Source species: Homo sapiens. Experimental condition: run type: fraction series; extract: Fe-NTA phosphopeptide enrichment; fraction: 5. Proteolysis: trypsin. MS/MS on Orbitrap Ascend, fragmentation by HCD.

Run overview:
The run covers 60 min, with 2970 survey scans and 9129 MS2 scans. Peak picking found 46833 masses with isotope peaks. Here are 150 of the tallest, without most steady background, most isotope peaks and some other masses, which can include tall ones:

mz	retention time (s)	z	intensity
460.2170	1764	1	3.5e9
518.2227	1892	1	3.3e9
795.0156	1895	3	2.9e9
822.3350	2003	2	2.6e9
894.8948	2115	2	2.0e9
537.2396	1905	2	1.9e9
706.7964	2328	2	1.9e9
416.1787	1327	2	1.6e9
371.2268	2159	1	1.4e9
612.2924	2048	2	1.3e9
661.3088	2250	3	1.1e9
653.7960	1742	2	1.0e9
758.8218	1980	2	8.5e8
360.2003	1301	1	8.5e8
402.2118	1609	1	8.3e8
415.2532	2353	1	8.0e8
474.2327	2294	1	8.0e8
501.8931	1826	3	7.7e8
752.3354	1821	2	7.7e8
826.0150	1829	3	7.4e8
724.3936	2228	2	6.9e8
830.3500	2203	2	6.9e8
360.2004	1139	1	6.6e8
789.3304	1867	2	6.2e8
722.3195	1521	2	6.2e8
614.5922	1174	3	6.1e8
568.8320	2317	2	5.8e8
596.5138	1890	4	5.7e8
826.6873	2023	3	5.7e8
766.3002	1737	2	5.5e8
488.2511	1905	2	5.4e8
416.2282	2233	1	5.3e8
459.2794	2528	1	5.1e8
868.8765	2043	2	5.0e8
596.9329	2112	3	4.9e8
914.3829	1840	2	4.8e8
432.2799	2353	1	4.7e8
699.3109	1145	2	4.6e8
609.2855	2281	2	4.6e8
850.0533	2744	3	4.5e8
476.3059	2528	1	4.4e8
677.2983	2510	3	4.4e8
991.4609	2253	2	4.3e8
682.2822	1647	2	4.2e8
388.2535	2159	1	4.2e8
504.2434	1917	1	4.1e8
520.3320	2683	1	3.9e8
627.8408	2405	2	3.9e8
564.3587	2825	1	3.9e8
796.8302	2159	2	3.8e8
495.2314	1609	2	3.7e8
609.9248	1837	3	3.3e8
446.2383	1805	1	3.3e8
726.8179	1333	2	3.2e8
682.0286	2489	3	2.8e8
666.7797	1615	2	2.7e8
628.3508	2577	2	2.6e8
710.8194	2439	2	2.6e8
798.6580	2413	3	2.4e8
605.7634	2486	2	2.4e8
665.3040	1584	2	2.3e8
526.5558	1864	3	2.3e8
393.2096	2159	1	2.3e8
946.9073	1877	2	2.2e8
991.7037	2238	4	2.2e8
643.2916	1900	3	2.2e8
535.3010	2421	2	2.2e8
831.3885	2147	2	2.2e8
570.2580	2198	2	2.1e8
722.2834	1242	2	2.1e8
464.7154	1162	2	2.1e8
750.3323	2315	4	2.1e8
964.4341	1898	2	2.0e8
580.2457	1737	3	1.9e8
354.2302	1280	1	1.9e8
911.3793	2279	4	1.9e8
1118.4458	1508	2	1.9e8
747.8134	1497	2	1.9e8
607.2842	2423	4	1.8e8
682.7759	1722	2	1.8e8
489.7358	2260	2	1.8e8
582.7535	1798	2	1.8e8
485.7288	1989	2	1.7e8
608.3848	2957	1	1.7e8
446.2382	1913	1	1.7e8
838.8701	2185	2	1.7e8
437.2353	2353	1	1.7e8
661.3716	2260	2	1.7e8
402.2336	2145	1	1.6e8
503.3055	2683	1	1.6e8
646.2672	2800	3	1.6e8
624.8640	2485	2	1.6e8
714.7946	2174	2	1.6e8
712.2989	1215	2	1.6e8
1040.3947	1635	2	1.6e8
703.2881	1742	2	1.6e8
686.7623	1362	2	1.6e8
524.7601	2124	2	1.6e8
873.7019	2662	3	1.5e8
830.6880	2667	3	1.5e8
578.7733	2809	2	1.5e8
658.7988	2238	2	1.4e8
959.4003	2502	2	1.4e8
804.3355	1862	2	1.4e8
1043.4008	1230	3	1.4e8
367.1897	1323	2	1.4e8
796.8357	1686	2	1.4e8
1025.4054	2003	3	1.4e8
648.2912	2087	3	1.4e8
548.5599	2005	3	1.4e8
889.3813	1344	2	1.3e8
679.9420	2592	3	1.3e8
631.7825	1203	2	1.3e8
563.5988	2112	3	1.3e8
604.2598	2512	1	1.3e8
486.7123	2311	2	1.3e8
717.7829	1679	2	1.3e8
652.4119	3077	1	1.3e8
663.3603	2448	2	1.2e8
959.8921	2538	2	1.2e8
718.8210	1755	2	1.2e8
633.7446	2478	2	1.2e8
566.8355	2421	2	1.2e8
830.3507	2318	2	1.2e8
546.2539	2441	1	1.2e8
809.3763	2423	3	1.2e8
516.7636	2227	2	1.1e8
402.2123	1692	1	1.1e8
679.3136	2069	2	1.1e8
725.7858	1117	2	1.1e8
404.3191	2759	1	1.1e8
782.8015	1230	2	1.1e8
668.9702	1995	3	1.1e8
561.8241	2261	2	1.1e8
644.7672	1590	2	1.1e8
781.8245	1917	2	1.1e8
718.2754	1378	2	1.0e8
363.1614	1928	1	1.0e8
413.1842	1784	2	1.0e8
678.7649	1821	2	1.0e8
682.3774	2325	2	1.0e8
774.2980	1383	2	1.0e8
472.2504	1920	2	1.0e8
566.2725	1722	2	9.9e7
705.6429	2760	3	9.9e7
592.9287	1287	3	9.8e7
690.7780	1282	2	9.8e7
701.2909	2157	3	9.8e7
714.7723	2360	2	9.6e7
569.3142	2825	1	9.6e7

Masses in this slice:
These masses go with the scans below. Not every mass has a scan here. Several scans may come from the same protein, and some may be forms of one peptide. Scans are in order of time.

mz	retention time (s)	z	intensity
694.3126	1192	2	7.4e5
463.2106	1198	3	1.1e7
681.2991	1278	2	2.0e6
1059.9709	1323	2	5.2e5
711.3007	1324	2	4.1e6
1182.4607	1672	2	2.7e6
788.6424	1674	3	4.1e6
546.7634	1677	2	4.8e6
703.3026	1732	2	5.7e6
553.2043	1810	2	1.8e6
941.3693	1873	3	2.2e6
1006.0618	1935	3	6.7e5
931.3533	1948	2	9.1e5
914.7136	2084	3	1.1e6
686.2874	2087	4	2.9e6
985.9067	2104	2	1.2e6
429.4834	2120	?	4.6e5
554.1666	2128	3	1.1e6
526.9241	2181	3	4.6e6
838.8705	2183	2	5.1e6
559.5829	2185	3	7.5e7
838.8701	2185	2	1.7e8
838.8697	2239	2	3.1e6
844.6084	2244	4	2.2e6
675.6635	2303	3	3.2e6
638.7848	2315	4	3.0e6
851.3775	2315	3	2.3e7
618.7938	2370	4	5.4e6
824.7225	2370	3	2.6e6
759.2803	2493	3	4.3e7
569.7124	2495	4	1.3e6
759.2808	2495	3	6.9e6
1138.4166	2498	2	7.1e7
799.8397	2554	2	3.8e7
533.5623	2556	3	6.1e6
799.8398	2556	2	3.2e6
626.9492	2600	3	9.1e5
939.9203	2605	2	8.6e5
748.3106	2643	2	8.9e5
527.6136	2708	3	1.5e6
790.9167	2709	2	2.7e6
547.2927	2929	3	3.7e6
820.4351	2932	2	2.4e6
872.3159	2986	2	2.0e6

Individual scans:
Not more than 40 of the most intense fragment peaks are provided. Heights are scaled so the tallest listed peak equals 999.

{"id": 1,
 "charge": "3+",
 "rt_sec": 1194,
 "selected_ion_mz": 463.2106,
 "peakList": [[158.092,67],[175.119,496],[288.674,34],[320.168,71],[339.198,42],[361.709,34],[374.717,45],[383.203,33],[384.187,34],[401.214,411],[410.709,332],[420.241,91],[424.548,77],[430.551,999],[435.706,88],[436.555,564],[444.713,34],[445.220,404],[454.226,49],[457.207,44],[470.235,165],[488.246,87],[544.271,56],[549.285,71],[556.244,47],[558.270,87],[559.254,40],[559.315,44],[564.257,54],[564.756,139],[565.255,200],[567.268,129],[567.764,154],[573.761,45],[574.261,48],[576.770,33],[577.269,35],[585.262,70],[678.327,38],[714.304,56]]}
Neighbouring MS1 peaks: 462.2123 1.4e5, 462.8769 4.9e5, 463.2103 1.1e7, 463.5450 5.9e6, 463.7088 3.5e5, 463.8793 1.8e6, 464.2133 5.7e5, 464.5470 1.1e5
Best hit: [TMTpro]-DREDS[Phospho]PER
How sure: secure, 99%
Alternative assignments: none close
Fragment matches: {"175.119": "y1", "401.214": "y3", "420.241": "b1", "288.674": "b2^2", "410.709": "b4^2", "158.092": "y1-17", "383.203": "y3-18", "384.187": "y3-17", "470.235": "y4-98", "585.262": "y5-98", "714.304": "y6-98", "435.706": "y7-98^2", "559.315": "b2-17", "445.220": "b5-98^2", "558.270": "b7-98^2", "430.551": "p-98^3", "457.207": "p-18^3"}

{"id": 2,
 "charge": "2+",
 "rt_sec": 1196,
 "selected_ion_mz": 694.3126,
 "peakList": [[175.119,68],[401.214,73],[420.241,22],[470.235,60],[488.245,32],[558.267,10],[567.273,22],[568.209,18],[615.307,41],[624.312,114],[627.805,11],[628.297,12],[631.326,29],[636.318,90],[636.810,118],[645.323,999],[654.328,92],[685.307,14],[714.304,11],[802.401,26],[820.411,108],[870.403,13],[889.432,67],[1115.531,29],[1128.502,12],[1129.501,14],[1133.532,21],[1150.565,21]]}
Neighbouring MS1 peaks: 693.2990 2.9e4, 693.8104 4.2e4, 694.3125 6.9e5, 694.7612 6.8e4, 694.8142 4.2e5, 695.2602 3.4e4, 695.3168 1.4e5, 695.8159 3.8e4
The same neutral mass as scan 1, in a different charge state and at about the same time. The peaks in common include that scan's b1, y1 and y3.
Best hit: [TMTpro]-DREDS[Phospho]PER
How sure: secure, 99%
Alternative assignments: none close
Fragment matches: {"175.119": "y1", "401.214": "y3", "568.209": "y4", "420.241": "b1", "820.411": "b4", "470.235": "y4-98", "714.304": "y6-98", "870.403": "y7-98", "802.401": "b4-18", "889.432": "b5-98", "1115.531": "b7-98", "558.267": "b7-98^2", "645.323": "p-98^2", "685.307": "p-18^2"}

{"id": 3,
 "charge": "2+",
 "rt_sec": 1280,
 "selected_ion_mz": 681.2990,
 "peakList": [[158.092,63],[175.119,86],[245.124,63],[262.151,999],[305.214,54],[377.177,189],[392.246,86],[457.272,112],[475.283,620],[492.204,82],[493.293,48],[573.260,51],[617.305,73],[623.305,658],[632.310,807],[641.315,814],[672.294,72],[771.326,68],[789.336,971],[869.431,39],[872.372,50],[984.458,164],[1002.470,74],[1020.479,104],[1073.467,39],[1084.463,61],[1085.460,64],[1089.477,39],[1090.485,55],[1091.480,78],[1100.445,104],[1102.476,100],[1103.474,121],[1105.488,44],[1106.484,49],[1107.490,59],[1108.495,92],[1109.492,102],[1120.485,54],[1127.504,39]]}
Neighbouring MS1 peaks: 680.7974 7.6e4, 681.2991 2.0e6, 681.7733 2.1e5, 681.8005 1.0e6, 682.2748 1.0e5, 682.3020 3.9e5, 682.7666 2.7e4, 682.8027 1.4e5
Best hit: [TMTpro]-ST[Phospho]PAEDDSR
How sure: secure, 99%
Alternative assignments: none close
Fragment matches: {"175.119": "y1", "262.151": "y2", "377.177": "y3", "492.204": "y4", "789.336": "y7", "392.246": "b1", "573.260": "b2", "1100.445": "b7", "158.092": "y1-17", "245.124": "y2-17", "771.326": "y7-18", "872.372": "y8-98", "475.283": "b2-98", "1002.470": "b7-98", "632.310": "p-98^2", "672.294": "p-18^2", "305.214": "whole tag"}

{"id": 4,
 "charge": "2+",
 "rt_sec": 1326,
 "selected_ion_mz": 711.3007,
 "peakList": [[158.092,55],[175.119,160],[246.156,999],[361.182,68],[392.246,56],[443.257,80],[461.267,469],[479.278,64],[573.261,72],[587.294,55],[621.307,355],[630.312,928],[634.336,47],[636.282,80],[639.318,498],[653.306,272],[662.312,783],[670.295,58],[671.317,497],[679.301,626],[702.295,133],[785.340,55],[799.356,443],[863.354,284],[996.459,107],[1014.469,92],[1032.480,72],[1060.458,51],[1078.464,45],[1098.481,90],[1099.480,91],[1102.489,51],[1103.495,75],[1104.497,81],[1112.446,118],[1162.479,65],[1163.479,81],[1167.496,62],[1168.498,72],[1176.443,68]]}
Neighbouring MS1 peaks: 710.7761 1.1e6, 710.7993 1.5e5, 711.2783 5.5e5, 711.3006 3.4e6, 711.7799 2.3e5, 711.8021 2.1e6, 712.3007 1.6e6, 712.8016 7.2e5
Best hit: [TMTpro]-SS[Phospho]PEM[Oxidation]EDAR
How sure: secure, 98%
Alternative assignments: none close
Fragment matches: {"175.119": "y1", "246.156": "y2", "361.182": "y3", "863.354": "y7", "392.246": "b1", "785.340": "b4", "1176.443": "b7", "158.092": "y1-17", "573.261": "y5-64", "799.356": "y7-64", "461.267": "b2-98", "1078.464": "b7-98", "1112.446": "b7-64", "662.312": "p-98^2", "679.301": "p-64^2", "702.295": "p-18^2"}

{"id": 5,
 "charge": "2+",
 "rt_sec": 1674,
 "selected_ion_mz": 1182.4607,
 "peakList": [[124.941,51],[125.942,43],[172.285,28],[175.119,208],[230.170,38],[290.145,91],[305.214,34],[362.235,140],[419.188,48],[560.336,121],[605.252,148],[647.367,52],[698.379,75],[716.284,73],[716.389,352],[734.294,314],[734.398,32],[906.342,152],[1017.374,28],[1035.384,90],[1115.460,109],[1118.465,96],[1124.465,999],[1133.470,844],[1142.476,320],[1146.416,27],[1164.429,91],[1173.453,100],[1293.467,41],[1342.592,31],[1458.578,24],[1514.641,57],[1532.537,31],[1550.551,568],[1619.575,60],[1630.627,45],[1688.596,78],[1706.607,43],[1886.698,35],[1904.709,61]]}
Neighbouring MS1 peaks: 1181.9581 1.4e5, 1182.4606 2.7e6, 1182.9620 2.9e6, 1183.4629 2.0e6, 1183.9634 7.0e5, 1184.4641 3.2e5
Best hit: [TMTpro]-GPTSS[Phospho]PC[Carbamidomethyl]EEEGDEGEEDR
How sure: secure, 99%
Alternative assignments: none close
Fragment matches: {"175.119": "y1", "290.145": "y2", "419.188": "y3", "605.252": "y5", "734.294": "y6", "906.342": "y8", "1035.384": "y9", "1164.429": "y10", "1293.467": "y11", "1550.551": "y13", "362.235": "b1", "560.336": "b3", "647.367": "b4", "1458.578": "b10", "1630.627": "b12", "716.284": "y6-18", "1017.374": "y9-18", "1146.416": "y10-18", "1532.537": "y13-18", "1619.575": "y14-98", "1706.607": "y15-98", "1904.709": "y17-98", "716.389": "b5-98", "1133.470": "p-98^2", "1173.453": "p-18^2", "305.214": "whole tag"}

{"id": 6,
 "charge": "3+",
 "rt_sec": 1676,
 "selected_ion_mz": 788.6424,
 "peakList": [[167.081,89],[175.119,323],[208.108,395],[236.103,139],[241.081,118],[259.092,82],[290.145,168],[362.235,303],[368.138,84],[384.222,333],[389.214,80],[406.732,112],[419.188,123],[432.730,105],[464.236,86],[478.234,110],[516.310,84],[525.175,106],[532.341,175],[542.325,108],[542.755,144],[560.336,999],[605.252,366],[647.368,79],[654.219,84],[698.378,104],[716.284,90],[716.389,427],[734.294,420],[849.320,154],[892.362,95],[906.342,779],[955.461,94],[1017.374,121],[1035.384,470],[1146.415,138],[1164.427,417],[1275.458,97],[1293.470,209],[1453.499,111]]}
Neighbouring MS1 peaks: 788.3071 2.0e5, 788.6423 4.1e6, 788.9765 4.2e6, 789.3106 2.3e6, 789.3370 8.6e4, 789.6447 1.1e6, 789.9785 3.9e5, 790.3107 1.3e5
The same neutral mass as scan 5, in a different charge state and at about the same time. Shared peaks include that scan's y2, y3, y5, y6, y8, y9, y10 and y11.
Best hit: [TMTpro]-GPTSS[Phospho]PC[Carbamidomethyl]EEEGDEGEEDR
How sure: probable, 95%
Alternative assignments: none close
Fragment matches: {"175.119": "y1", "290.145": "y2", "419.188": "y3", "605.252": "y5", "734.294": "y6", "849.320": "y7", "906.342": "y8", "1035.384": "y9", "1164.427": "y10", "1293.470": "y11", "1453.499": "y12", "362.235": "b1", "560.336": "b3", "647.368": "b4", "716.284": "y6-18", "1017.374": "y9-18", "1146.415": "y10-18", "1275.458": "y11-18", "542.325": "b3-18", "716.389": "b5-98", "532.341": "a3", "241.081": "int(EE-18)", "259.092": "int(EE)"}

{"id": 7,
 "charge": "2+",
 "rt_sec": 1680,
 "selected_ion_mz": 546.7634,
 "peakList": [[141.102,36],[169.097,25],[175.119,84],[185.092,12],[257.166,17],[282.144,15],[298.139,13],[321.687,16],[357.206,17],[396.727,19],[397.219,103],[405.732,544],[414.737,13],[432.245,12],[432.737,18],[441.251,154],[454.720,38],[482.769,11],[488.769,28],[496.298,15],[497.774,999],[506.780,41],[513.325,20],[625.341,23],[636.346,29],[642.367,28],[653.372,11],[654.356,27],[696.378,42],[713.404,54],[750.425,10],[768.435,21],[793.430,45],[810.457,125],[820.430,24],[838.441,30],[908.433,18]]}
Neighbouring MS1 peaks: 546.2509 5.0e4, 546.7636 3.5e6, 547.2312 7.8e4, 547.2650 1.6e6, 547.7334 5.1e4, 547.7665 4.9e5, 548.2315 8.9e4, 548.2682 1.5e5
Best hit: unknown

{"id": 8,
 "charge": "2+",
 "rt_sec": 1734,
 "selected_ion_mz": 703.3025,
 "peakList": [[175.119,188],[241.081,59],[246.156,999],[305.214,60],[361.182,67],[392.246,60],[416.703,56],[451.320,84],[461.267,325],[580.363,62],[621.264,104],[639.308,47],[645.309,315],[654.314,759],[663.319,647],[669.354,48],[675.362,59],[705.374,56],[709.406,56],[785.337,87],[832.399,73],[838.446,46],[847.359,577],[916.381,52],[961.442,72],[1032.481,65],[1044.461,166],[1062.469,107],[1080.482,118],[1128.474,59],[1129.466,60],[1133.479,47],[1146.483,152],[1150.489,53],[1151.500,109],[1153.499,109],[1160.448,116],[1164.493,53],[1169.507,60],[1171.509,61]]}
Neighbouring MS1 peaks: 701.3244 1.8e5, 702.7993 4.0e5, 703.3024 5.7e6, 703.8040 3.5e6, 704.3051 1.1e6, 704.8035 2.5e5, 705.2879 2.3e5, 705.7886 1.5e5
Against scan 4, this peptide measures about 16.00 Da lighter. Recurring here: scan 4's b1, b4, y1, y2 and y3. Shifted by that mass: scan 4's b7 to 1160.448, y7 to 847.359.
Best hit: [TMTpro]-SS[Phospho]PEMEDAR
How sure: secure, 99%
Alternative assignments: none close
Fragment matches: {"175.119": "y1", "246.156": "y2", "361.182": "y3", "621.264": "y5", "847.359": "y7", "392.246": "b1", "785.337": "b4", "916.381": "b5", "1160.448": "b7", "461.267": "b2-98", "1062.469": "b7-98", "654.314": "p-98^2", "305.214": "whole tag"}

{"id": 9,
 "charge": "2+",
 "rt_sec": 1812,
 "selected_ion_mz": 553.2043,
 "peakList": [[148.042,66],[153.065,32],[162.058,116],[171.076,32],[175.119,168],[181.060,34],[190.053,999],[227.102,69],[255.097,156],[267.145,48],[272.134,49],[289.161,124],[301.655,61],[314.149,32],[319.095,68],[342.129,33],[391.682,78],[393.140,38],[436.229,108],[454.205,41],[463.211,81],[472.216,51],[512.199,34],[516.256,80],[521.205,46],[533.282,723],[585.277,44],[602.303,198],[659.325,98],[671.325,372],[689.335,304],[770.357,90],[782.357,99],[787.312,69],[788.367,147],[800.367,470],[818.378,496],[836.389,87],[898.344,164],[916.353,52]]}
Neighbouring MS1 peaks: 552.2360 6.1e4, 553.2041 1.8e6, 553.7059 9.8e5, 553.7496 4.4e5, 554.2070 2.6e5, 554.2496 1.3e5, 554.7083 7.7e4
Best hit: [Acetyl]-M[Oxidation]ESS[Phospho]PFNR
How sure: secure, 99%
Alternative assignments: none close
Fragment matches: {"175.119": "y1", "289.161": "y2", "436.229": "y3", "533.282": "y4", "267.145": "y4^2", "787.312": "y6", "916.353": "y7", "190.053": "b1", "319.095": "b2", "272.134": "y2-17", "516.256": "y4-17", "602.303": "y5-98", "301.655": "y5-98^2", "342.129": "y5-17^2", "689.335": "y6-98", "818.378": "y7-98", "898.344": "y7-18", "255.097": "b2-64", "162.058": "a1", "521.205": "p-64^2"}

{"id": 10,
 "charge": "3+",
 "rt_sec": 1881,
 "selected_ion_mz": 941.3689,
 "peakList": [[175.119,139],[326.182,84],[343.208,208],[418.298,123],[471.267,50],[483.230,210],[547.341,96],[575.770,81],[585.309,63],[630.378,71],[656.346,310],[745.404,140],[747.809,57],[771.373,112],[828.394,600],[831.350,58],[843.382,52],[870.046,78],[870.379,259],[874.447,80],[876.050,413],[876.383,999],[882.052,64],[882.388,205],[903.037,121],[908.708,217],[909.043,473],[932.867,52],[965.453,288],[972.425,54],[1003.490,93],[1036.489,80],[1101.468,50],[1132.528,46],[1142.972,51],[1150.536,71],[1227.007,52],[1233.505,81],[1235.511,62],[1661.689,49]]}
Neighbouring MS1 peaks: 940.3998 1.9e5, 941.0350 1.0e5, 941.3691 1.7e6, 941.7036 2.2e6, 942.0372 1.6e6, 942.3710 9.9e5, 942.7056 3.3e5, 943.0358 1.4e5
Best hit: [TMTpro]-IET[Phospho]DEEES[Phospho]C[Carbamidomethyl]DNAHGDANQPAR
How sure: secure, 99%
Alternative assignments: none close
Fragment matches: {"175.119": "y1", "343.208": "y3", "471.267": "y4", "585.309": "y5", "656.346": "y6", "771.373": "y7", "828.394": "y8", "965.453": "y9", "483.230": "y9^2", "1036.489": "y10", "1150.536": "y11", "575.770": "y11^2", "418.298": "b1", "547.341": "b2", "843.382": "b4", "972.425": "b5", "1101.468": "b6", "326.182": "y3-17", "747.809": "y14-98^2", "630.378": "b3-98", "745.404": "b4-98", "874.447": "b5-98", "1003.490": "b6-98", "1132.528": "b7-98", "908.708": "p-98^3", "909.043": "p-98^3 isotope"}

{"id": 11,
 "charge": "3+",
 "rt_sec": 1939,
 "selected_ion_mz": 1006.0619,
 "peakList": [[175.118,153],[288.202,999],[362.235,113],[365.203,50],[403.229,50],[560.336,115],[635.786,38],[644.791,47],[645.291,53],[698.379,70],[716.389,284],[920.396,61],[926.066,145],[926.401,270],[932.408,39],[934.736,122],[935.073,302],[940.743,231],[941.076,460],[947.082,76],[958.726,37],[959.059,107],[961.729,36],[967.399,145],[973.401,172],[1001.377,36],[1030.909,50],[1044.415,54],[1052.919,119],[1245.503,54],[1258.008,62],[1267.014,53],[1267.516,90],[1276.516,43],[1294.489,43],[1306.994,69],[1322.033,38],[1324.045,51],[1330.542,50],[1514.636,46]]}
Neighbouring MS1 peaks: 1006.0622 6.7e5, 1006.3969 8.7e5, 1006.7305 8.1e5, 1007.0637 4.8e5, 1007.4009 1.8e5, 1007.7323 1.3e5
Best hit: [TMTpro]-GPTSS[Phospho]PC[Carbamidomethyl]EEEGDEGEEDRTS[Phospho]DLR
How sure: uncertain, 50%
Alternative assignments: [TMTpro]-GPTSS[Phospho]PC[Carbamidomethyl]EEEGDEGEEDRT[Phospho]SDLR, outside chance, 30%; [TMTpro]-GPTS[Phospho]SPC[Carbamidomethyl]EEEGDEGEEDRTS[Phospho]DLR, outside chance, 5%
Fragment matches for the first candidate: {"175.118": "y1", "288.202": "y2", "403.229": "y3", "362.235": "b1", "560.336": "b3", "365.203": "y6-98^2", "644.791": "y11-98^2", "1052.919": "y18-98^2", "716.389": "b5-98", "973.401": "p-98^3", "645.291": "y11-98^2 isotope"}

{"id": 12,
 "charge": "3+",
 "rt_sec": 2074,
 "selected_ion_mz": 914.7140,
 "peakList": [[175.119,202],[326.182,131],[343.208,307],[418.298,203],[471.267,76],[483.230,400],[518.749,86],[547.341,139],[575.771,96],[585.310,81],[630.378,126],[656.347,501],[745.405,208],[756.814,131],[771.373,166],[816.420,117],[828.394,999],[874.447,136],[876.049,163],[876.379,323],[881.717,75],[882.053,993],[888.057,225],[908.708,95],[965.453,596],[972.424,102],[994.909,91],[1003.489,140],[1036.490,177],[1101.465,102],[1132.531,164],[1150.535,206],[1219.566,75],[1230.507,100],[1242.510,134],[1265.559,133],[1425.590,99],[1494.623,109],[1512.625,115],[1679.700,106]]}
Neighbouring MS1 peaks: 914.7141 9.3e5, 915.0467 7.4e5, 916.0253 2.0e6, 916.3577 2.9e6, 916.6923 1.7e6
Compared with scan 10, the neutral mass is about 79.96 Da lighter. The peaks in common include scan 10's y6, y7, y8, y9, y9^2, y10, y11 and y11^2.
Best hit: [TMTpro]-IET[Phospho]DEEESC[Carbamidomethyl]DNAHGDANQPAR
How sure: secure, 99%
Alternative assignments: none close
Fragment matches: {"175.119": "y1", "343.208": "y3", "471.267": "y4", "585.310": "y5", "656.347": "y6", "771.373": "y7", "828.394": "y8", "965.453": "y9", "483.230": "y9^2", "1036.490": "y10", "518.749": "y10^2", "1150.535": "y11", "575.771": "y11^2", "1265.559": "y12", "1425.590": "y13", "1512.625": "y14", "756.814": "y14^2", "418.298": "b1", "547.341": "b2", "972.424": "b5", "1101.465": "b6", "1230.507": "b7", "326.182": "y3-17", "630.378": "b3-98", "745.405": "b4-98", "874.447": "b5-98", "1003.489": "b6-98", "1132.531": "b7-98", "1219.566": "b8-98", "1494.623": "b10-98", "1679.700": "b12-98", "994.909": "b15-98^2", "882.053": "p-98^3", "908.708": "p-18^3"}

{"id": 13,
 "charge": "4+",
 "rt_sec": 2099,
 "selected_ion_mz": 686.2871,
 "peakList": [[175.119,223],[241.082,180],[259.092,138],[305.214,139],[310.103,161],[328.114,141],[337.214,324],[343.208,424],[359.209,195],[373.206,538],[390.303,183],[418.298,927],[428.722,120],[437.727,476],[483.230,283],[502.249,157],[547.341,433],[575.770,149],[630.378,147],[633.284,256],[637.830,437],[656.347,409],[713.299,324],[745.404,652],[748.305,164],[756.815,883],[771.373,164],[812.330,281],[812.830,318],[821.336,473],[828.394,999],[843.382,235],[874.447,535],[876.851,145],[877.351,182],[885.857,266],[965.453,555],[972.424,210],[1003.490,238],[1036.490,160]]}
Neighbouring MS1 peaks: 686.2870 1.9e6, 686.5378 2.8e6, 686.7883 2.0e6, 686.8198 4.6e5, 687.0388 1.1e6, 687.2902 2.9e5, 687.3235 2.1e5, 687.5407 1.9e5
The same neutral mass as scan 12, at another charge and at about the same time. Shared peaks include that scan's y6, y7, y8, y9, y9^2, y10, y11^2 and y14^2.
Best hit: [TMTpro]-IET[Phospho]DEEESC[Carbamidomethyl]DNAHGDANQPAR
How sure: secure, 99%
Alternative assignments: none close
Fragment matches: {"175.119": "y1", "343.208": "y3", "656.347": "y6", "771.373": "y7", "828.394": "y8", "965.453": "y9", "483.230": "y9^2", "1036.490": "y10", "575.770": "y11^2", "633.284": "y12^2", "713.299": "y13^2", "756.815": "y14^2", "821.336": "y15^2", "885.857": "y16^2", "418.298": "b1", "547.341": "b2", "843.382": "b4", "972.424": "b5", "748.305": "y14-17^2", "812.330": "y15-18^2", "812.830": "y15-17^2", "876.851": "y16-18^2", "877.351": "y16-17^2", "630.378": "b3-98", "745.404": "b4-98", "874.447": "b5-98", "1003.490": "b6-98", "390.303": "a1", "241.082": "int(EE-18)", "259.092": "int(EE)", "305.214": "whole tag"}

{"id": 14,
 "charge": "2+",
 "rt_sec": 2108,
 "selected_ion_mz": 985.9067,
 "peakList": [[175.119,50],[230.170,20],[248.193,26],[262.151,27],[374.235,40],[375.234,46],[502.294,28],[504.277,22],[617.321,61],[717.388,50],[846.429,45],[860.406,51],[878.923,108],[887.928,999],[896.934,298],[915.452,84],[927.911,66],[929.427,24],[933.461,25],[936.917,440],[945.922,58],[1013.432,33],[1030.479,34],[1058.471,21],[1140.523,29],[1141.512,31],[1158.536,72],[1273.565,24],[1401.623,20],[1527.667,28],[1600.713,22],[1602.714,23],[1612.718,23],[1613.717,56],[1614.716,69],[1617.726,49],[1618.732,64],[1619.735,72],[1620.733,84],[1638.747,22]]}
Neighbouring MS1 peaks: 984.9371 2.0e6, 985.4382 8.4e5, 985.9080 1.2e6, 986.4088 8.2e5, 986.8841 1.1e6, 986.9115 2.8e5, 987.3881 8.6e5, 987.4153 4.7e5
Best hit: [TMTpro]-S[Phospho]QDQDS[Phospho]EVNELSR
How sure: secure, 99%
Alternative assignments: none close
Fragment matches: {"175.119": "y1", "262.151": "y2", "375.234": "y3", "504.277": "y4", "717.388": "y6", "846.429": "y7", "1013.432": "y8", "915.452": "y8-98", "1030.479": "y9-98", "1158.536": "y10-98", "1273.565": "y11-98", "1401.623": "y12-98", "502.294": "b2-98", "617.321": "b3-98", "860.406": "b5-98", "936.917": "p-98^2"}

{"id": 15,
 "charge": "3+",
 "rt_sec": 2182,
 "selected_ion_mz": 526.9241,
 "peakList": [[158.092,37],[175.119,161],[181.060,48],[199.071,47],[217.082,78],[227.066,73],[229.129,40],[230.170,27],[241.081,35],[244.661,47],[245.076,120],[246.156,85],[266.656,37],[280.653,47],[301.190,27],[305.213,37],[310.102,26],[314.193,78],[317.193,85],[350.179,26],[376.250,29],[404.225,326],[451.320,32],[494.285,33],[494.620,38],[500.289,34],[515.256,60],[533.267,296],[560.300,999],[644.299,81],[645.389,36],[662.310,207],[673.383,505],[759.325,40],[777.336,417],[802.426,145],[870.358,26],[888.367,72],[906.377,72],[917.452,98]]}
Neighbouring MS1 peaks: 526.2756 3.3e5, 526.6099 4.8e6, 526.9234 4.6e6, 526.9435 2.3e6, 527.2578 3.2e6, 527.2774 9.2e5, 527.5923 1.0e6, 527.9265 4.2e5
Best hit: [TMTpro]-AS[Dehydrated]DLEDEESAAR
How sure: probable, 85%
Alternative assignments: none close
Fragment matches: {"175.119": "y1", "246.156": "y2", "317.193": "y3", "404.225": "y4", "533.267": "y5", "662.310": "y6", "777.336": "y7", "906.377": "y8", "376.250": "b1", "560.300": "b3", "673.383": "b4", "802.426": "b5", "917.452": "b6", "158.092": "y1-17", "229.129": "y2-17", "515.256": "y5-18", "644.299": "y6-18", "759.325": "y7-18", "888.367": "y8-18", "645.389": "a4", "199.071": "int(ES-18)", "217.082": "int(ES)", "227.066": "int(ED-18)", "245.076": "int(ED)", "305.213": "whole tag"}

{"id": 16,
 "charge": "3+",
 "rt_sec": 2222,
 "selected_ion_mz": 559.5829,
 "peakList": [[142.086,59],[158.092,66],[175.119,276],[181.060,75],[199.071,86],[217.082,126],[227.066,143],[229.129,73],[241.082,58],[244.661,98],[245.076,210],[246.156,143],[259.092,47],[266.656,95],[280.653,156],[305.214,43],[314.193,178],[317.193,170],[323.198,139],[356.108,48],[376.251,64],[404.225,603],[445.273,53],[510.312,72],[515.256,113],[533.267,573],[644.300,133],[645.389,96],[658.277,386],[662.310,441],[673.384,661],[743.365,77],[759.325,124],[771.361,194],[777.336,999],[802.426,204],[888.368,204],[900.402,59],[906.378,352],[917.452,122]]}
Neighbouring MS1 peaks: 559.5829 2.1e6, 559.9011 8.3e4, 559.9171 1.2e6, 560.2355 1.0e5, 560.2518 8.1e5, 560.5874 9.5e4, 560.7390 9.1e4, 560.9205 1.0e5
Against scan 15, the neutral mass is about 97.98 Da heavier. Recurring here: scan 15's y1, y2, y3, y4, y5, y6, y7 and y8. Moved by the same mass: that scan's b3 to 658.277, b4 to 771.361, b5 to 900.402.
Best hit: [TMTpro]-AS[Phospho]DLEDEESAAR
How sure: secure, 99%
Alternative assignments: none close
Fragment matches: {"175.119": "y1", "246.156": "y2", "317.193": "y3", "404.225": "y4", "533.267": "y5", "662.310": "y6", "777.336": "y7", "906.378": "y8", "376.251": "b1", "658.277": "b3", "771.361": "b4", "900.402": "b5", "158.092": "y1-17", "229.129": "y2-17", "644.300": "y6-18", "759.325": "y7-18", "888.368": "y8-18", "445.273": "b2-98", "673.384": "b4-98", "802.426": "b5-98", "917.452": "b6-98", "515.256": "a2", "743.365": "a4", "199.071": "int(ES-18)", "217.082": "int(ES)", "227.066": "int(ED-18)", "241.082": "int(EE-18)", "245.076": "int(ED)", "259.092": "int(EE)", "305.214": "whole tag"}

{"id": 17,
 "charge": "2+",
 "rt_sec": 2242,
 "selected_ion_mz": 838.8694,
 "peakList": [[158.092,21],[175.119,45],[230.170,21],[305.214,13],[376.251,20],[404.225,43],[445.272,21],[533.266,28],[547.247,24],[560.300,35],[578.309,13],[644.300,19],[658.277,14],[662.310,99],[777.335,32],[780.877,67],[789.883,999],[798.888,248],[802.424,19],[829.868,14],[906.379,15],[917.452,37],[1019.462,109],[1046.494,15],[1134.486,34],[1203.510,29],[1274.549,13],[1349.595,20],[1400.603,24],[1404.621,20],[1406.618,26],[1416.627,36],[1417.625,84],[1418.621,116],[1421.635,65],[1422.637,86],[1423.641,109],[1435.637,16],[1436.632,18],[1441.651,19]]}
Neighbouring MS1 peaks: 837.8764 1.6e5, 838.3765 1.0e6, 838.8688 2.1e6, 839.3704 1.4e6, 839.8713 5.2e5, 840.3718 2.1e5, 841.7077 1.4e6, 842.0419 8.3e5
The same neutral mass as scan 16, at another charge and at about the same time. Shared peaks include that scan's b1, b3, y1, y4, y5, y6, y7 and y8.
Best hit: [TMTpro]-AS[Phospho]DLEDEESAAR
How sure: secure, 99%
Alternative assignments: none close
Fragment matches: {"175.119": "y1", "404.225": "y4", "533.266": "y5", "662.310": "y6", "777.335": "y7", "906.379": "y8", "1019.462": "y9", "1134.486": "y10", "376.251": "b1", "658.277": "b3", "158.092": "y1-17", "644.300": "y6-18", "1203.510": "y11-98", "445.272": "b2-98", "560.300": "b3-98", "802.424": "b5-98", "917.452": "b6-98", "1046.494": "b7-98", "789.883": "p-98^2", "829.868": "p-18^2", "305.214": "whole tag"}

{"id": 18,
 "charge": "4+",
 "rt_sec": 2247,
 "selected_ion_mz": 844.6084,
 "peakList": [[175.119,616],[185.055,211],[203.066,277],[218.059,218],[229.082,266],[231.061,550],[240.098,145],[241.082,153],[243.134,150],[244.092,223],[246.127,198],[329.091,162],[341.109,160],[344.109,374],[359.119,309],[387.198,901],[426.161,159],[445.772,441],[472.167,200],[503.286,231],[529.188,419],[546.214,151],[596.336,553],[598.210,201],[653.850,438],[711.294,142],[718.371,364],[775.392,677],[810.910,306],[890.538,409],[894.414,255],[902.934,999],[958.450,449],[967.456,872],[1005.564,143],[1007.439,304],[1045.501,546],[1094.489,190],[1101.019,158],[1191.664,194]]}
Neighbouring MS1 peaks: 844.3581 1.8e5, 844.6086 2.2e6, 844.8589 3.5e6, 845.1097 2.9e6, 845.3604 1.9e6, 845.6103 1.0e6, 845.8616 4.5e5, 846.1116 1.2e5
Best hit: [Acetyl]-ADDQGC[Carbamidomethyl]IEEQGVEDS[Phospho]ANEDSVDAK[TMTpro]PDR
How sure: secure, 99%
Alternative assignments: none close
Fragment matches: {"175.119": "y1", "387.198": "y3", "890.538": "y5", "445.772": "y5^2", "1005.564": "y6", "503.286": "y6^2", "1191.664": "y8", "596.336": "y8^2", "653.850": "y9^2", "718.371": "y10^2", "775.392": "y11^2", "810.910": "y12^2", "894.414": "y13^2", "1094.489": "y17^2", "229.082": "b2", "344.109": "b3", "472.167": "b4", "529.188": "b5", "902.934": "y14-98^2", "967.456": "y15-98^2", "1007.439": "y15-18^2", "1045.501": "y17-98^2", "185.055": "int(DS-18)", "203.066": "int(DS)", "218.059": "int(GC[Carbamidomethyl])", "231.061": "int(DD)", "243.134": "int(IE)", "244.092": "int(DQ)", "359.119": "int(DDQ)"}

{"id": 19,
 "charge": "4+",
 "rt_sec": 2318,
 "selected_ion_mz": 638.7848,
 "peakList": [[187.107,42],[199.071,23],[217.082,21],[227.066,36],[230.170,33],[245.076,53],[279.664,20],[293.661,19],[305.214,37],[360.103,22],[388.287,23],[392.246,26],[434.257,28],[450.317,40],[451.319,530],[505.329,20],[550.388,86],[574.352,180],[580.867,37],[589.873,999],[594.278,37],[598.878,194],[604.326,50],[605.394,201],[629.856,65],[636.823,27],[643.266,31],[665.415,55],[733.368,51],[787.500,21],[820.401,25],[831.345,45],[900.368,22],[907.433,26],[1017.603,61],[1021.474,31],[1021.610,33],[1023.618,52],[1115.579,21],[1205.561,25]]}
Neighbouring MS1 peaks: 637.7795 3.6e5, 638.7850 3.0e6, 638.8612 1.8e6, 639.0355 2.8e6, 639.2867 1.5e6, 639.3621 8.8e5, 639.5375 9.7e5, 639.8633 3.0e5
Best hit: [TMTpro]-ES[Phospho]TESSNTT[Phospho]IEDEDVK[TMTpro]
How sure: outside chance, 35%
Alternative assignments: [TMTpro]-ES[Phospho]TESSNT[Phospho]TIEDEDVK[TMTpro], outside chance, 30%; [TMTpro]-EST[Phospho]ESSNTT[Phospho]IEDEDVK[TMTpro], outside chance, 15%; [TMTpro]-EST[Phospho]ESSNT[Phospho]TIEDEDVK[TMTpro], outside chance, 10%
Fragment matches for the first candidate: {"451.319": "y1", "550.388": "y2", "665.415": "y3", "434.257": "b1", "831.345": "b4", "604.326": "b3-98", "733.368": "b4-98", "820.401": "b5-98", "900.368": "b5-18", "907.433": "b6-98", "1021.474": "b7-98", "360.103": "int(DED)", "305.214": "whole tag"}

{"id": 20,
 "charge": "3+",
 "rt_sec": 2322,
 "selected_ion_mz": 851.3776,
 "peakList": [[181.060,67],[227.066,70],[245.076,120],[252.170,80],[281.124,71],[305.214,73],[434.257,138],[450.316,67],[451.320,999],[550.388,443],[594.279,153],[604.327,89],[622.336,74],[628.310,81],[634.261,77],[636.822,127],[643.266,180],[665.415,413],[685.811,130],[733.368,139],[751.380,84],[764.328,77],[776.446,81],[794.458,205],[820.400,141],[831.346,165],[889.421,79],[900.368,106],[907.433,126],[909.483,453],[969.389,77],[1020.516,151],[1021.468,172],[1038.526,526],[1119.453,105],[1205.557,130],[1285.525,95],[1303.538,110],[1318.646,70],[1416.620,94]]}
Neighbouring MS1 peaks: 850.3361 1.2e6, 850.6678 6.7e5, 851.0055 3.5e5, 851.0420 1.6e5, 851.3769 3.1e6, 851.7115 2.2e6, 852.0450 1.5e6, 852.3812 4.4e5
Best hit: [TMTpro]-ESTES[Phospho]SNT[Phospho]TIEDEDVK[TMTpro]
How sure: outside chance, 30%
Alternative assignments: [TMTpro]-ESTES[Phospho]SNTT[Phospho]IEDEDVK[TMTpro], outside chance, 30%; [TMTpro]-ES[Phospho]TESSNT[Phospho]TIEDEDVK[TMTpro], outside chance, 10%; [TMTpro]-ES[Phospho]TESSNTT[Phospho]IEDEDVK[TMTpro], outside chance, 5%
Fragment matches for the first candidate: {"451.320": "y1", "550.388": "y2", "665.415": "y3", "794.458": "y4", "909.483": "y5", "1038.526": "y6", "434.257": "b1", "622.336": "b3", "751.380": "b4", "1119.453": "b7", "776.446": "y4-18", "1020.516": "y6-18", "604.327": "b3-18", "733.368": "b4-18", "820.400": "b5-98", "900.368": "b5-18", "907.433": "b6-98", "1021.468": "b7-98", "1303.538": "b9-98", "1416.620": "b10-98", "227.066": "int(ED-18)", "245.076": "int(ED)", "305.214": "whole tag"}

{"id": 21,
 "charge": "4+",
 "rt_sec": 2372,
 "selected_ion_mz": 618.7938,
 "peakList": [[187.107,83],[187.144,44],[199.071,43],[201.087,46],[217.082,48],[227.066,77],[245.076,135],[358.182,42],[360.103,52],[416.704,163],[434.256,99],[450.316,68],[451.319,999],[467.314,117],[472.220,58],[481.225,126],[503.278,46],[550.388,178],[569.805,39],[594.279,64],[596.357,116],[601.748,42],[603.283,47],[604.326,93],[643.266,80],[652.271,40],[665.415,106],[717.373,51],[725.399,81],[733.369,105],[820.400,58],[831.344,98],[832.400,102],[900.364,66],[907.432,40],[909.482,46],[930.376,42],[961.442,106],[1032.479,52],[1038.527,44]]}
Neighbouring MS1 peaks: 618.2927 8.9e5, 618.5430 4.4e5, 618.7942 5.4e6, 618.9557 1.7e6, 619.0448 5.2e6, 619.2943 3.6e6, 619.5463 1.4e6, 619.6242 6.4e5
Best hit: [TMTpro]-ES[Phospho]TESSNTTIEDEDVK[TMTpro]
How sure: favoured, 80%
Alternative assignments: [TMTpro]-EST[Phospho]ESSNTTIEDEDVK[TMTpro], outside chance, 15%
Fragment matches for the first candidate: {"451.319": "y1", "550.388": "y2", "665.415": "y3", "909.482": "y5", "1038.527": "y6", "434.256": "b1", "831.344": "b4", "503.278": "b2-98", "604.326": "b3-98", "733.369": "b4-98", "820.400": "b5-98", "900.364": "b5-18", "907.432": "b6-98", "199.071": "int(ES-18)", "217.082": "int(ES)", "227.066": "int(ED-18)", "245.076": "int(ED)", "360.103": "int(DED)"}

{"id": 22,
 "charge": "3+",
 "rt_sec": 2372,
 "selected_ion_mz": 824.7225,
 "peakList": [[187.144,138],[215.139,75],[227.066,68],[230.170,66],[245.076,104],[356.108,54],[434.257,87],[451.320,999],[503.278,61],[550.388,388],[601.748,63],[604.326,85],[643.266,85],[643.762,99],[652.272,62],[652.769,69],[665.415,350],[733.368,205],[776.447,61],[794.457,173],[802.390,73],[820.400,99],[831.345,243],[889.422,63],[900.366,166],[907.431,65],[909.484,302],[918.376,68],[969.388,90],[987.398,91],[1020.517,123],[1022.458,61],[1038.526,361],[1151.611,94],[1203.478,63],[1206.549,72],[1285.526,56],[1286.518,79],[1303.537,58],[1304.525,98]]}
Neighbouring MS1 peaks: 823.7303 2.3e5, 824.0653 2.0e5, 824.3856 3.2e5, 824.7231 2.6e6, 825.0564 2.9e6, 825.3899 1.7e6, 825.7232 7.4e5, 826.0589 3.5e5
Best hit: [TMTpro]-ES[Phospho]TESSNTTIEDEDVK[TMTpro]
How sure: probable, 85%
Alternative assignments: [TMTpro]-EST[Phospho]ESSNTTIEDEDVK[TMTpro], outside chance, 15%
Fragment matches for the first candidate: {"451.320": "y1", "550.388": "y2", "665.415": "y3", "794.457": "y4", "909.484": "y5", "1038.526": "y6", "1151.611": "y7", "434.257": "b1", "831.345": "b4", "918.376": "b5", "776.447": "y4-18", "1020.517": "y6-18", "503.278": "b2-98", "604.326": "b3-98", "733.368": "b4-98", "820.400": "b5-98", "900.366": "b5-18", "907.431": "b6-98", "987.398": "b6-18", "1203.478": "b8-17", "1303.537": "b9-18", "1304.525": "b9-17", "187.144": "int(TI-28)", "215.139": "int(TI)", "227.066": "int(ED-18)", "245.076": "int(ED)"}

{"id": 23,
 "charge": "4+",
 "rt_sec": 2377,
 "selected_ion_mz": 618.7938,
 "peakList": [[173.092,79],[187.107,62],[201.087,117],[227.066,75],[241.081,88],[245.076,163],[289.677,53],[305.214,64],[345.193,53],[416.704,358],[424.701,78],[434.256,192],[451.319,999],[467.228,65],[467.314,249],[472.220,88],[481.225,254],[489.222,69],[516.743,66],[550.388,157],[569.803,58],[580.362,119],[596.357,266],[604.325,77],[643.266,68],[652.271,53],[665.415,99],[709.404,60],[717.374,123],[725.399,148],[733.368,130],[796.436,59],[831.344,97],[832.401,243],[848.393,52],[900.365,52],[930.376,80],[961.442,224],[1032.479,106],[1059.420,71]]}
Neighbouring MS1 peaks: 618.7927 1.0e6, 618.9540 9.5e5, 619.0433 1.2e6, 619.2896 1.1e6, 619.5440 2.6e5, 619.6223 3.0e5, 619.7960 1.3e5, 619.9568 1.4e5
The same neutral mass as scan 22, in a different charge state and at about the same time. The peaks in common include that scan's b1, b4, y1, y2 and y3.
Best hit: [TMTpro]-ES[Phospho]TESSNTTIEDEDVK[TMTpro]
How sure: uncertain, 60%
Alternative assignments: [TMTpro]-EST[Phospho]ESSNTTIEDEDVK[TMTpro], outside chance, 25%
Fragment matches for the first candidate: {"451.319": "y1", "550.388": "y2", "665.415": "y3", "434.256": "b1", "831.344": "b4", "604.325": "b3-98", "733.368": "b4-98", "900.365": "b5-18", "305.214": "whole tag"}

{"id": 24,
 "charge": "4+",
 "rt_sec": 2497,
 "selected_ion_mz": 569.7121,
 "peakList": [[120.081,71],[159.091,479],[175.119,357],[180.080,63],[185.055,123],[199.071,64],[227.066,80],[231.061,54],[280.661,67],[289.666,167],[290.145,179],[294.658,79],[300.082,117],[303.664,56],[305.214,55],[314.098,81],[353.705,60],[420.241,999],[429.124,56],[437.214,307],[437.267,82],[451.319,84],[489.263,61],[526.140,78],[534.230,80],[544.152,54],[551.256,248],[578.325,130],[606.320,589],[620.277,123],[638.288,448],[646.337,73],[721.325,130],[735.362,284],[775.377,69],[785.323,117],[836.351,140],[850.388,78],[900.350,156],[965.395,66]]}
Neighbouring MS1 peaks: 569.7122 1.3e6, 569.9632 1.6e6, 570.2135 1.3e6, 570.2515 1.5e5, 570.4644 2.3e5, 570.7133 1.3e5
Best hit: [TMTpro]-DWEDDS[Phospho]DEDM[Oxidation]SNFDR
How sure: secure, 99%
Alternative assignments: none close
Fragment matches: {"175.119": "y1", "290.145": "y2", "437.214": "y3", "551.256": "y4", "638.288": "y5", "785.323": "y6", "900.350": "y7", "420.241": "b1", "606.320": "b2", "735.362": "b3", "850.388": "b4", "534.230": "y4-17", "620.277": "y5-18", "721.325": "y6-64", "836.351": "y7-64", "965.395": "y8-64", "578.325": "a2", "231.061": "int(DD)", "120.081": "F immonium", "159.091": "W immonium", "305.214": "whole tag"}

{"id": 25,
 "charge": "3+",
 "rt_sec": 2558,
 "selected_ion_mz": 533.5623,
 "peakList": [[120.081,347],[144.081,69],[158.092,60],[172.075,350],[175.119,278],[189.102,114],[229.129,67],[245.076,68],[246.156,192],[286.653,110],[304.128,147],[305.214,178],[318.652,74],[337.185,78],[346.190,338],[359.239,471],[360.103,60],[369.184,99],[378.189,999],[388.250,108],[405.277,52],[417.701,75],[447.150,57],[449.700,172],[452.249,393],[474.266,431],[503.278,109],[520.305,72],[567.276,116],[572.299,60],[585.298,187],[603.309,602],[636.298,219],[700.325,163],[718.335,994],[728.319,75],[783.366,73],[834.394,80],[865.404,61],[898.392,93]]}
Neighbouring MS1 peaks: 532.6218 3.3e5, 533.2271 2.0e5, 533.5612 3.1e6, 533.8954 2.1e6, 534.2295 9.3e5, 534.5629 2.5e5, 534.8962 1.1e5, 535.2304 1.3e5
Best hit: [TMTpro]-M[Oxidation]DS[Phospho]FDEDLAR
How sure: secure, 99%
Alternative assignments: none close
Fragment matches: {"175.119": "y1", "246.156": "y2", "359.239": "y3", "474.266": "y4", "603.309": "y5", "718.335": "y6", "865.404": "y7", "452.249": "b1", "567.276": "b2", "158.092": "y1-17", "229.129": "y2-17", "585.298": "y5-18", "700.325": "y6-18", "503.278": "b2-64", "636.298": "b3-98", "783.366": "b4-98", "898.392": "b5-98", "245.076": "int(DE)", "360.103": "int(DED)", "120.081": "F immonium", "305.214": "whole tag"}

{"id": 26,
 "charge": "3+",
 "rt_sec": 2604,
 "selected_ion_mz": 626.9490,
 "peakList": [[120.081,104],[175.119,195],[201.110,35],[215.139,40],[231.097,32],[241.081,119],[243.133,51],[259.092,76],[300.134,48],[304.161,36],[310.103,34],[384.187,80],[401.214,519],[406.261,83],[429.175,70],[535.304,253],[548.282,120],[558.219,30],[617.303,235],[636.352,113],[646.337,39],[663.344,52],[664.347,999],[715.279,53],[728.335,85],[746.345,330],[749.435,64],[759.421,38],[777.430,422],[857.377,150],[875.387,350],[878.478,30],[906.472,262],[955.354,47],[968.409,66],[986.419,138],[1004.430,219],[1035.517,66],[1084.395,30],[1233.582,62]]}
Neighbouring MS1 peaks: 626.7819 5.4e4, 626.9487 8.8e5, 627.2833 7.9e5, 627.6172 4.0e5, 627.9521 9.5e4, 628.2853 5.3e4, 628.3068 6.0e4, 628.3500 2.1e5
Best hit: [TMTpro]-TEELEEES[Phospho]FPER
How sure: secure, 99%
Alternative assignments: none close
Fragment matches: {"175.119": "y1", "304.161": "y2", "401.214": "y3", "201.110": "y3^2", "548.282": "y4", "715.279": "y5", "406.261": "b1", "535.304": "b2", "664.347": "b3", "777.430": "b4", "906.472": "b5", "1035.517": "b6", "384.187": "y3-17", "617.303": "y5-98", "746.345": "y6-98", "875.387": "y7-98", "955.354": "y7-18", "1004.430": "y8-98", "1084.395": "y8-18", "646.337": "b3-18", "759.421": "b4-18", "1233.582": "b8-98", "636.352": "a3", "749.435": "a4", "878.478": "a5", "215.139": "int(EL-28)", "231.097": "int(EE-28)", "241.081": "int(EE-18)", "243.133": "int(EL)", "259.092": "int(EE)", "120.081": "F immonium"}

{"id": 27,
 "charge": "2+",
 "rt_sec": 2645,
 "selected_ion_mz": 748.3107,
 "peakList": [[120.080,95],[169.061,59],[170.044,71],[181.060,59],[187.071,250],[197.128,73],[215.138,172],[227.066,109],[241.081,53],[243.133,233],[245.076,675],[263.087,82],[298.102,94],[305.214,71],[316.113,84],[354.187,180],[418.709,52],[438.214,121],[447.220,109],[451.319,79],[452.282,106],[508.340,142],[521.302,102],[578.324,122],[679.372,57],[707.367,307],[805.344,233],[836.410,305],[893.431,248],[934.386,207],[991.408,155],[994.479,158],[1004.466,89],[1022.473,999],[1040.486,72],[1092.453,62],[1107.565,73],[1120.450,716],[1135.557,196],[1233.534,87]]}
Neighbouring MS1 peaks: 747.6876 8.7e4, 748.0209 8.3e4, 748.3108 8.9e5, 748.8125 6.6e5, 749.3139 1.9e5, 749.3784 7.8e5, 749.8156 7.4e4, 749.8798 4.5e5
Best hit: [TMTpro]-FS[Phospho]GEEGEIED
How sure: secure, 99%
Alternative assignments: none close
Fragment matches: {"263.087": "y2", "452.282": "b1", "805.344": "b4", "934.386": "b5", "991.408": "b6", "1120.450": "b7", "1233.534": "b8", "245.076": "y2-18", "521.302": "b2-98", "578.324": "b3-98", "707.367": "b4-98", "836.410": "b5-98", "893.431": "b6-98", "1022.473": "b7-98", "1135.557": "b8-98", "1092.453": "a7", "169.061": "int(GE-18)", "187.071": "int(GE)", "215.138": "int(EI-28)", "243.133": "int(EI)", "298.102": "int(GEE-18)", "316.113": "int(GEE)", "120.080": "F immonium", "305.214": "whole tag"}

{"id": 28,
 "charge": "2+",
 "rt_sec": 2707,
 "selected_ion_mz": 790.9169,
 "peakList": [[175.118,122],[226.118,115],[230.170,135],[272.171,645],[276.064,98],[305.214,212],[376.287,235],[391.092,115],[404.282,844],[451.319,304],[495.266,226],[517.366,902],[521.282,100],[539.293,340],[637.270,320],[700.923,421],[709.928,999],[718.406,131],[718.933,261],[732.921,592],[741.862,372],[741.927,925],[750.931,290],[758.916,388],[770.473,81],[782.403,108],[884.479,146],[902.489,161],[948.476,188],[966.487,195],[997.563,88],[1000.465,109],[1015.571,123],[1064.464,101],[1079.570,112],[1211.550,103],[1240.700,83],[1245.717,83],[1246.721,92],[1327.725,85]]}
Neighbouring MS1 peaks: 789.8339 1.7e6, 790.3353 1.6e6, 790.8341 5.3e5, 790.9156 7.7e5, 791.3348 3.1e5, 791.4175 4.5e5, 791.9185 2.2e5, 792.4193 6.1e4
Best hit: [TMTpro]-VLPSS[Phospho]M[Oxidation]DK[TMTpro]
How sure: probable, 85%
Alternative assignments: [TMTpro]-VLPS[Phospho]SM[Oxidation]DK[TMTpro], outside chance, 15%
Fragment matches for the first candidate: {"451.319": "y1", "1064.464": "y6", "404.282": "b1", "517.366": "b2", "966.487": "y6-98", "1000.465": "y6-64", "1079.570": "y7-98", "770.473": "b5-98", "376.287": "a1", "741.927": "p-98^2", "758.916": "p-64^2", "782.403": "p-17^2", "305.214": "whole tag"}

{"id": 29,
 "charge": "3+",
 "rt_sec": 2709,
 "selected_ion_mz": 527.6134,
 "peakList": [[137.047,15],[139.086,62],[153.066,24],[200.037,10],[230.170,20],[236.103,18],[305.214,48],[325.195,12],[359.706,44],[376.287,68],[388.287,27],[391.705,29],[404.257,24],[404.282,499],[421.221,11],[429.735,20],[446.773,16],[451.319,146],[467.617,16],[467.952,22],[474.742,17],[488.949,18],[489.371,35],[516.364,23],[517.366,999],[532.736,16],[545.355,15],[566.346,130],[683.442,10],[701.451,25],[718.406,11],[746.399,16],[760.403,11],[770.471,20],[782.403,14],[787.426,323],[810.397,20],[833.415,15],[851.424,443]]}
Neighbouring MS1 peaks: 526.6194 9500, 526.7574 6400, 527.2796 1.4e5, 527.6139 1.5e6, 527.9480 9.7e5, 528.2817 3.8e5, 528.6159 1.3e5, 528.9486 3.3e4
Same neutral mass as scan 28, in a different charge state and at about the same time. Shared peaks include that scan's b1, b2 and y1.
Best hit: [TMTpro]-VLPSS[Phospho]M[Oxidation]DK[TMTpro]
How sure: secure, 98%
Alternative assignments: none close
Fragment matches: {"451.319": "y1", "566.346": "y2", "532.736": "y6^2", "404.282": "b1", "517.366": "b2", "701.451": "b4", "782.403": "y4-98", "391.705": "y4-98^2", "683.442": "b4-18", "770.471": "b5-98", "376.287": "a1", "489.371": "a2", "305.214": "whole tag"}

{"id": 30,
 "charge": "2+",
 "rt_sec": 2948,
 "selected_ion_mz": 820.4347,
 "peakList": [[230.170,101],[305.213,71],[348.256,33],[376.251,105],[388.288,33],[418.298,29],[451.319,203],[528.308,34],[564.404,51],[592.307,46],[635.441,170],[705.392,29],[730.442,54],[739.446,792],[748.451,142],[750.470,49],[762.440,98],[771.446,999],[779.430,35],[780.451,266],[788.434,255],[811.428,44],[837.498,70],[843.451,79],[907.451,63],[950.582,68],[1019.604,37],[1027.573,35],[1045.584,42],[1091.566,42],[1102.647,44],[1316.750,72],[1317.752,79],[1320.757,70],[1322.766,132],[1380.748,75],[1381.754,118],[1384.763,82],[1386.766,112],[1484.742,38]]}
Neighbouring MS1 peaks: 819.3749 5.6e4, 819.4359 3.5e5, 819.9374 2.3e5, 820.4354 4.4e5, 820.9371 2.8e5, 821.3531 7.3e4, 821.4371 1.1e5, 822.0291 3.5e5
Best hit: [TMTpro]-AM[Oxidation]S[Phospho]LSDALK[TMTpro]
How sure: secure, 99%
Alternative assignments: none close
Fragment matches: {"451.319": "y1", "564.404": "y2", "635.441": "y3", "750.470": "y4", "837.498": "y5", "950.582": "y6", "376.251": "b1", "1019.604": "y7-98", "592.307": "b3-98", "705.392": "b4-98", "907.451": "b6-98", "1091.566": "b8-98", "348.256": "a1", "771.446": "p-98^2", "788.434": "p-64^2", "811.428": "p-18^2", "305.213": "whole tag"}

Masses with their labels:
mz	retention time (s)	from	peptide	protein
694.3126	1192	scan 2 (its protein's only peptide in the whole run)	[TMTpro]-DREDS[Phospho]PER	CLINT1 (rests on one peptide)
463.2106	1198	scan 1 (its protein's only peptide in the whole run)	[TMTpro]-DREDS[Phospho]PER	CLINT1 (rests on one peptide)
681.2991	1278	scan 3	[TMTpro]-ST[Phospho]PAEDDSR	LIMA1
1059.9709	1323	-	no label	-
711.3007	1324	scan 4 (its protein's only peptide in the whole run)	[TMTpro]-SS[Phospho]PEM[Oxidation]EDAR	SPEN (rests on one peptide)
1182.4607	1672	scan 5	[TMTpro]-GPTSS[Phospho]PC[Carbamidomethyl]EEEGDEGEEDR	ZC3H18
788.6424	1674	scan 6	[TMTpro]-GPTSS[Phospho]PC[Carbamidomethyl]EEEGDEGEEDR	ZC3H18
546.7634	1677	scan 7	no label	-
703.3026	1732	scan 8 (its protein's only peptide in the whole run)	[TMTpro]-SS[Phospho]PEMEDAR	SPEN (rests on one peptide)
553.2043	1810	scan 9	[Acetyl]-M[Oxidation]ESS[Phospho]PFNR	LIMA1
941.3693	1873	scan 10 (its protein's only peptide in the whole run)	[TMTpro]-IET[Phospho]DEEES[Phospho]C[Carbamidomethyl]DNAHGDANQPAR	RSF1 (rests on one peptide)
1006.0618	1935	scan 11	[TMTpro]-GPTSS[Phospho]PC[Carbamidomethyl]EEEGDEGEEDRTS[Phospho]DLR (site uncertain)	ZC3H18
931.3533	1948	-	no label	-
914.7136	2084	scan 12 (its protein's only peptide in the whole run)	[TMTpro]-IET[Phospho]DEEESC[Carbamidomethyl]DNAHGDANQPAR	RSF1 (rests on one peptide)
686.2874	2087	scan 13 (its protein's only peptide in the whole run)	[TMTpro]-IET[Phospho]DEEESC[Carbamidomethyl]DNAHGDANQPAR	RSF1 (rests on one peptide)
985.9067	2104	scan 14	[TMTpro]-S[Phospho]QDQDS[Phospho]EVNELSR	ZC3H18
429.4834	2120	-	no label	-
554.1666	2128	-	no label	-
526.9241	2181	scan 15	[TMTpro]-AS[Dehydrated]DLEDEESAAR	ZC3H18
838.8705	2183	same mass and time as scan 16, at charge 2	[TMTpro]-AS[Phospho]DLEDEESAAR	ZC3H18
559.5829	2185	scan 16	[TMTpro]-AS[Phospho]DLEDEESAAR	ZC3H18
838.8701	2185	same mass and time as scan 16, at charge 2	[TMTpro]-AS[Phospho]DLEDEESAAR	ZC3H18
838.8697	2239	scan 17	[TMTpro]-AS[Phospho]DLEDEESAAR	ZC3H18
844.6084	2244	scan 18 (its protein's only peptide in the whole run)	[Acetyl]-ADDQGC[Carbamidomethyl]IEEQGVEDS[Phospho]ANEDSVDAK[TMTpro]PDR	CASP7 (rests on one peptide)
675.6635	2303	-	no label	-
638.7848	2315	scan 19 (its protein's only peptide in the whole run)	[TMTpro]-ES[Phospho]TESSNTT[Phospho]IEDEDVK[TMTpro] (site uncertain)	CAMK2D (or a close relative) (rests on one peptide)
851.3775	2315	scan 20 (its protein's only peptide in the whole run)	[TMTpro]-ESTES[Phospho]SNT[Phospho]TIEDEDVK[TMTpro] (only a guess)	CAMK2D (or a close relative), if the peptide is right (rests on one peptide)
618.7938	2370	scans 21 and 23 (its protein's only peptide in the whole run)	[TMTpro]-ES[Phospho]TESSNTTIEDEDVK[TMTpro] (site uncertain)	CAMK2D (or a close relative) (rests on one peptide)
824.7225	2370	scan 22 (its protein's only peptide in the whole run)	[TMTpro]-ES[Phospho]TESSNTTIEDEDVK[TMTpro] (site uncertain)	CAMK2D (or a close relative) (rests on one peptide)
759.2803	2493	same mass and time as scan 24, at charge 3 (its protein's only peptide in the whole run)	[TMTpro]-DWEDDS[Phospho]DEDM[Oxidation]SNFDR	PTGES3 (rests on one peptide)
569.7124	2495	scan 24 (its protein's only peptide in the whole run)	[TMTpro]-DWEDDS[Phospho]DEDM[Oxidation]SNFDR	PTGES3 (rests on one peptide)
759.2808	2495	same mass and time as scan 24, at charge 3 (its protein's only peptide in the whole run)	[TMTpro]-DWEDDS[Phospho]DEDM[Oxidation]SNFDR	PTGES3 (rests on one peptide)
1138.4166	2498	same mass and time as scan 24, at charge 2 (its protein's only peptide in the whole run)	[TMTpro]-DWEDDS[Phospho]DEDM[Oxidation]SNFDR	PTGES3 (rests on one peptide)
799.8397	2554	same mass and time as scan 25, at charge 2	[TMTpro]-M[Oxidation]DS[Phospho]FDEDLAR	THRAP3
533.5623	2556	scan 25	[TMTpro]-M[Oxidation]DS[Phospho]FDEDLAR	THRAP3
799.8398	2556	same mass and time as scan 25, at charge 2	[TMTpro]-M[Oxidation]DS[Phospho]FDEDLAR	THRAP3
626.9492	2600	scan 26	[TMTpro]-TEELEEES[Phospho]FPER	THRAP3
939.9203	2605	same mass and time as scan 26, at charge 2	[TMTpro]-TEELEEES[Phospho]FPER	THRAP3
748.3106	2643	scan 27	[TMTpro]-FS[Phospho]GEEGEIED	THRAP3
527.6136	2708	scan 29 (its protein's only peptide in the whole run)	[TMTpro]-VLPSS[Phospho]M[Oxidation]DK[TMTpro]	KIAA1671 (rests on one peptide)
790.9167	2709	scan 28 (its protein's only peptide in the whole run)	[TMTpro]-VLPSS[Phospho]M[Oxidation]DK[TMTpro] (site uncertain)	KIAA1671 (rests on one peptide)
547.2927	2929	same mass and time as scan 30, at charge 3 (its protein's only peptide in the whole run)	[TMTpro]-AM[Oxidation]S[Phospho]LSDALK[TMTpro]	PLIN1 (rests on one peptide)
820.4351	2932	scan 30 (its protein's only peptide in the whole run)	[TMTpro]-AM[Oxidation]S[Phospho]LSDALK[TMTpro]	PLIN1 (rests on one peptide)
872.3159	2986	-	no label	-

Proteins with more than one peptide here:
- Scans 3 and 9: 2 peptides of LIM domain and actin-binding protein 1 (LIMA1, Q9UHB6). These scans cover residues 1-8 and 336-344 of its 759 residues.
- Scans 5, 6, 11, 14, 15, 16 and 17: 4 peptides of Zinc finger CCCH domain-containing protein 18 (ZC3H18, Q86VM9). These scans cover residues 45-56 and 78-113 of its 953 residues.
- Scans 25, 26 and 27: 3 peptides of Thyroid hormone receptor-associated protein 3 (THRAP3, Q9Y2W1). These scans cover residues 487-498, 573-582 and 927-936 of its 955 residues.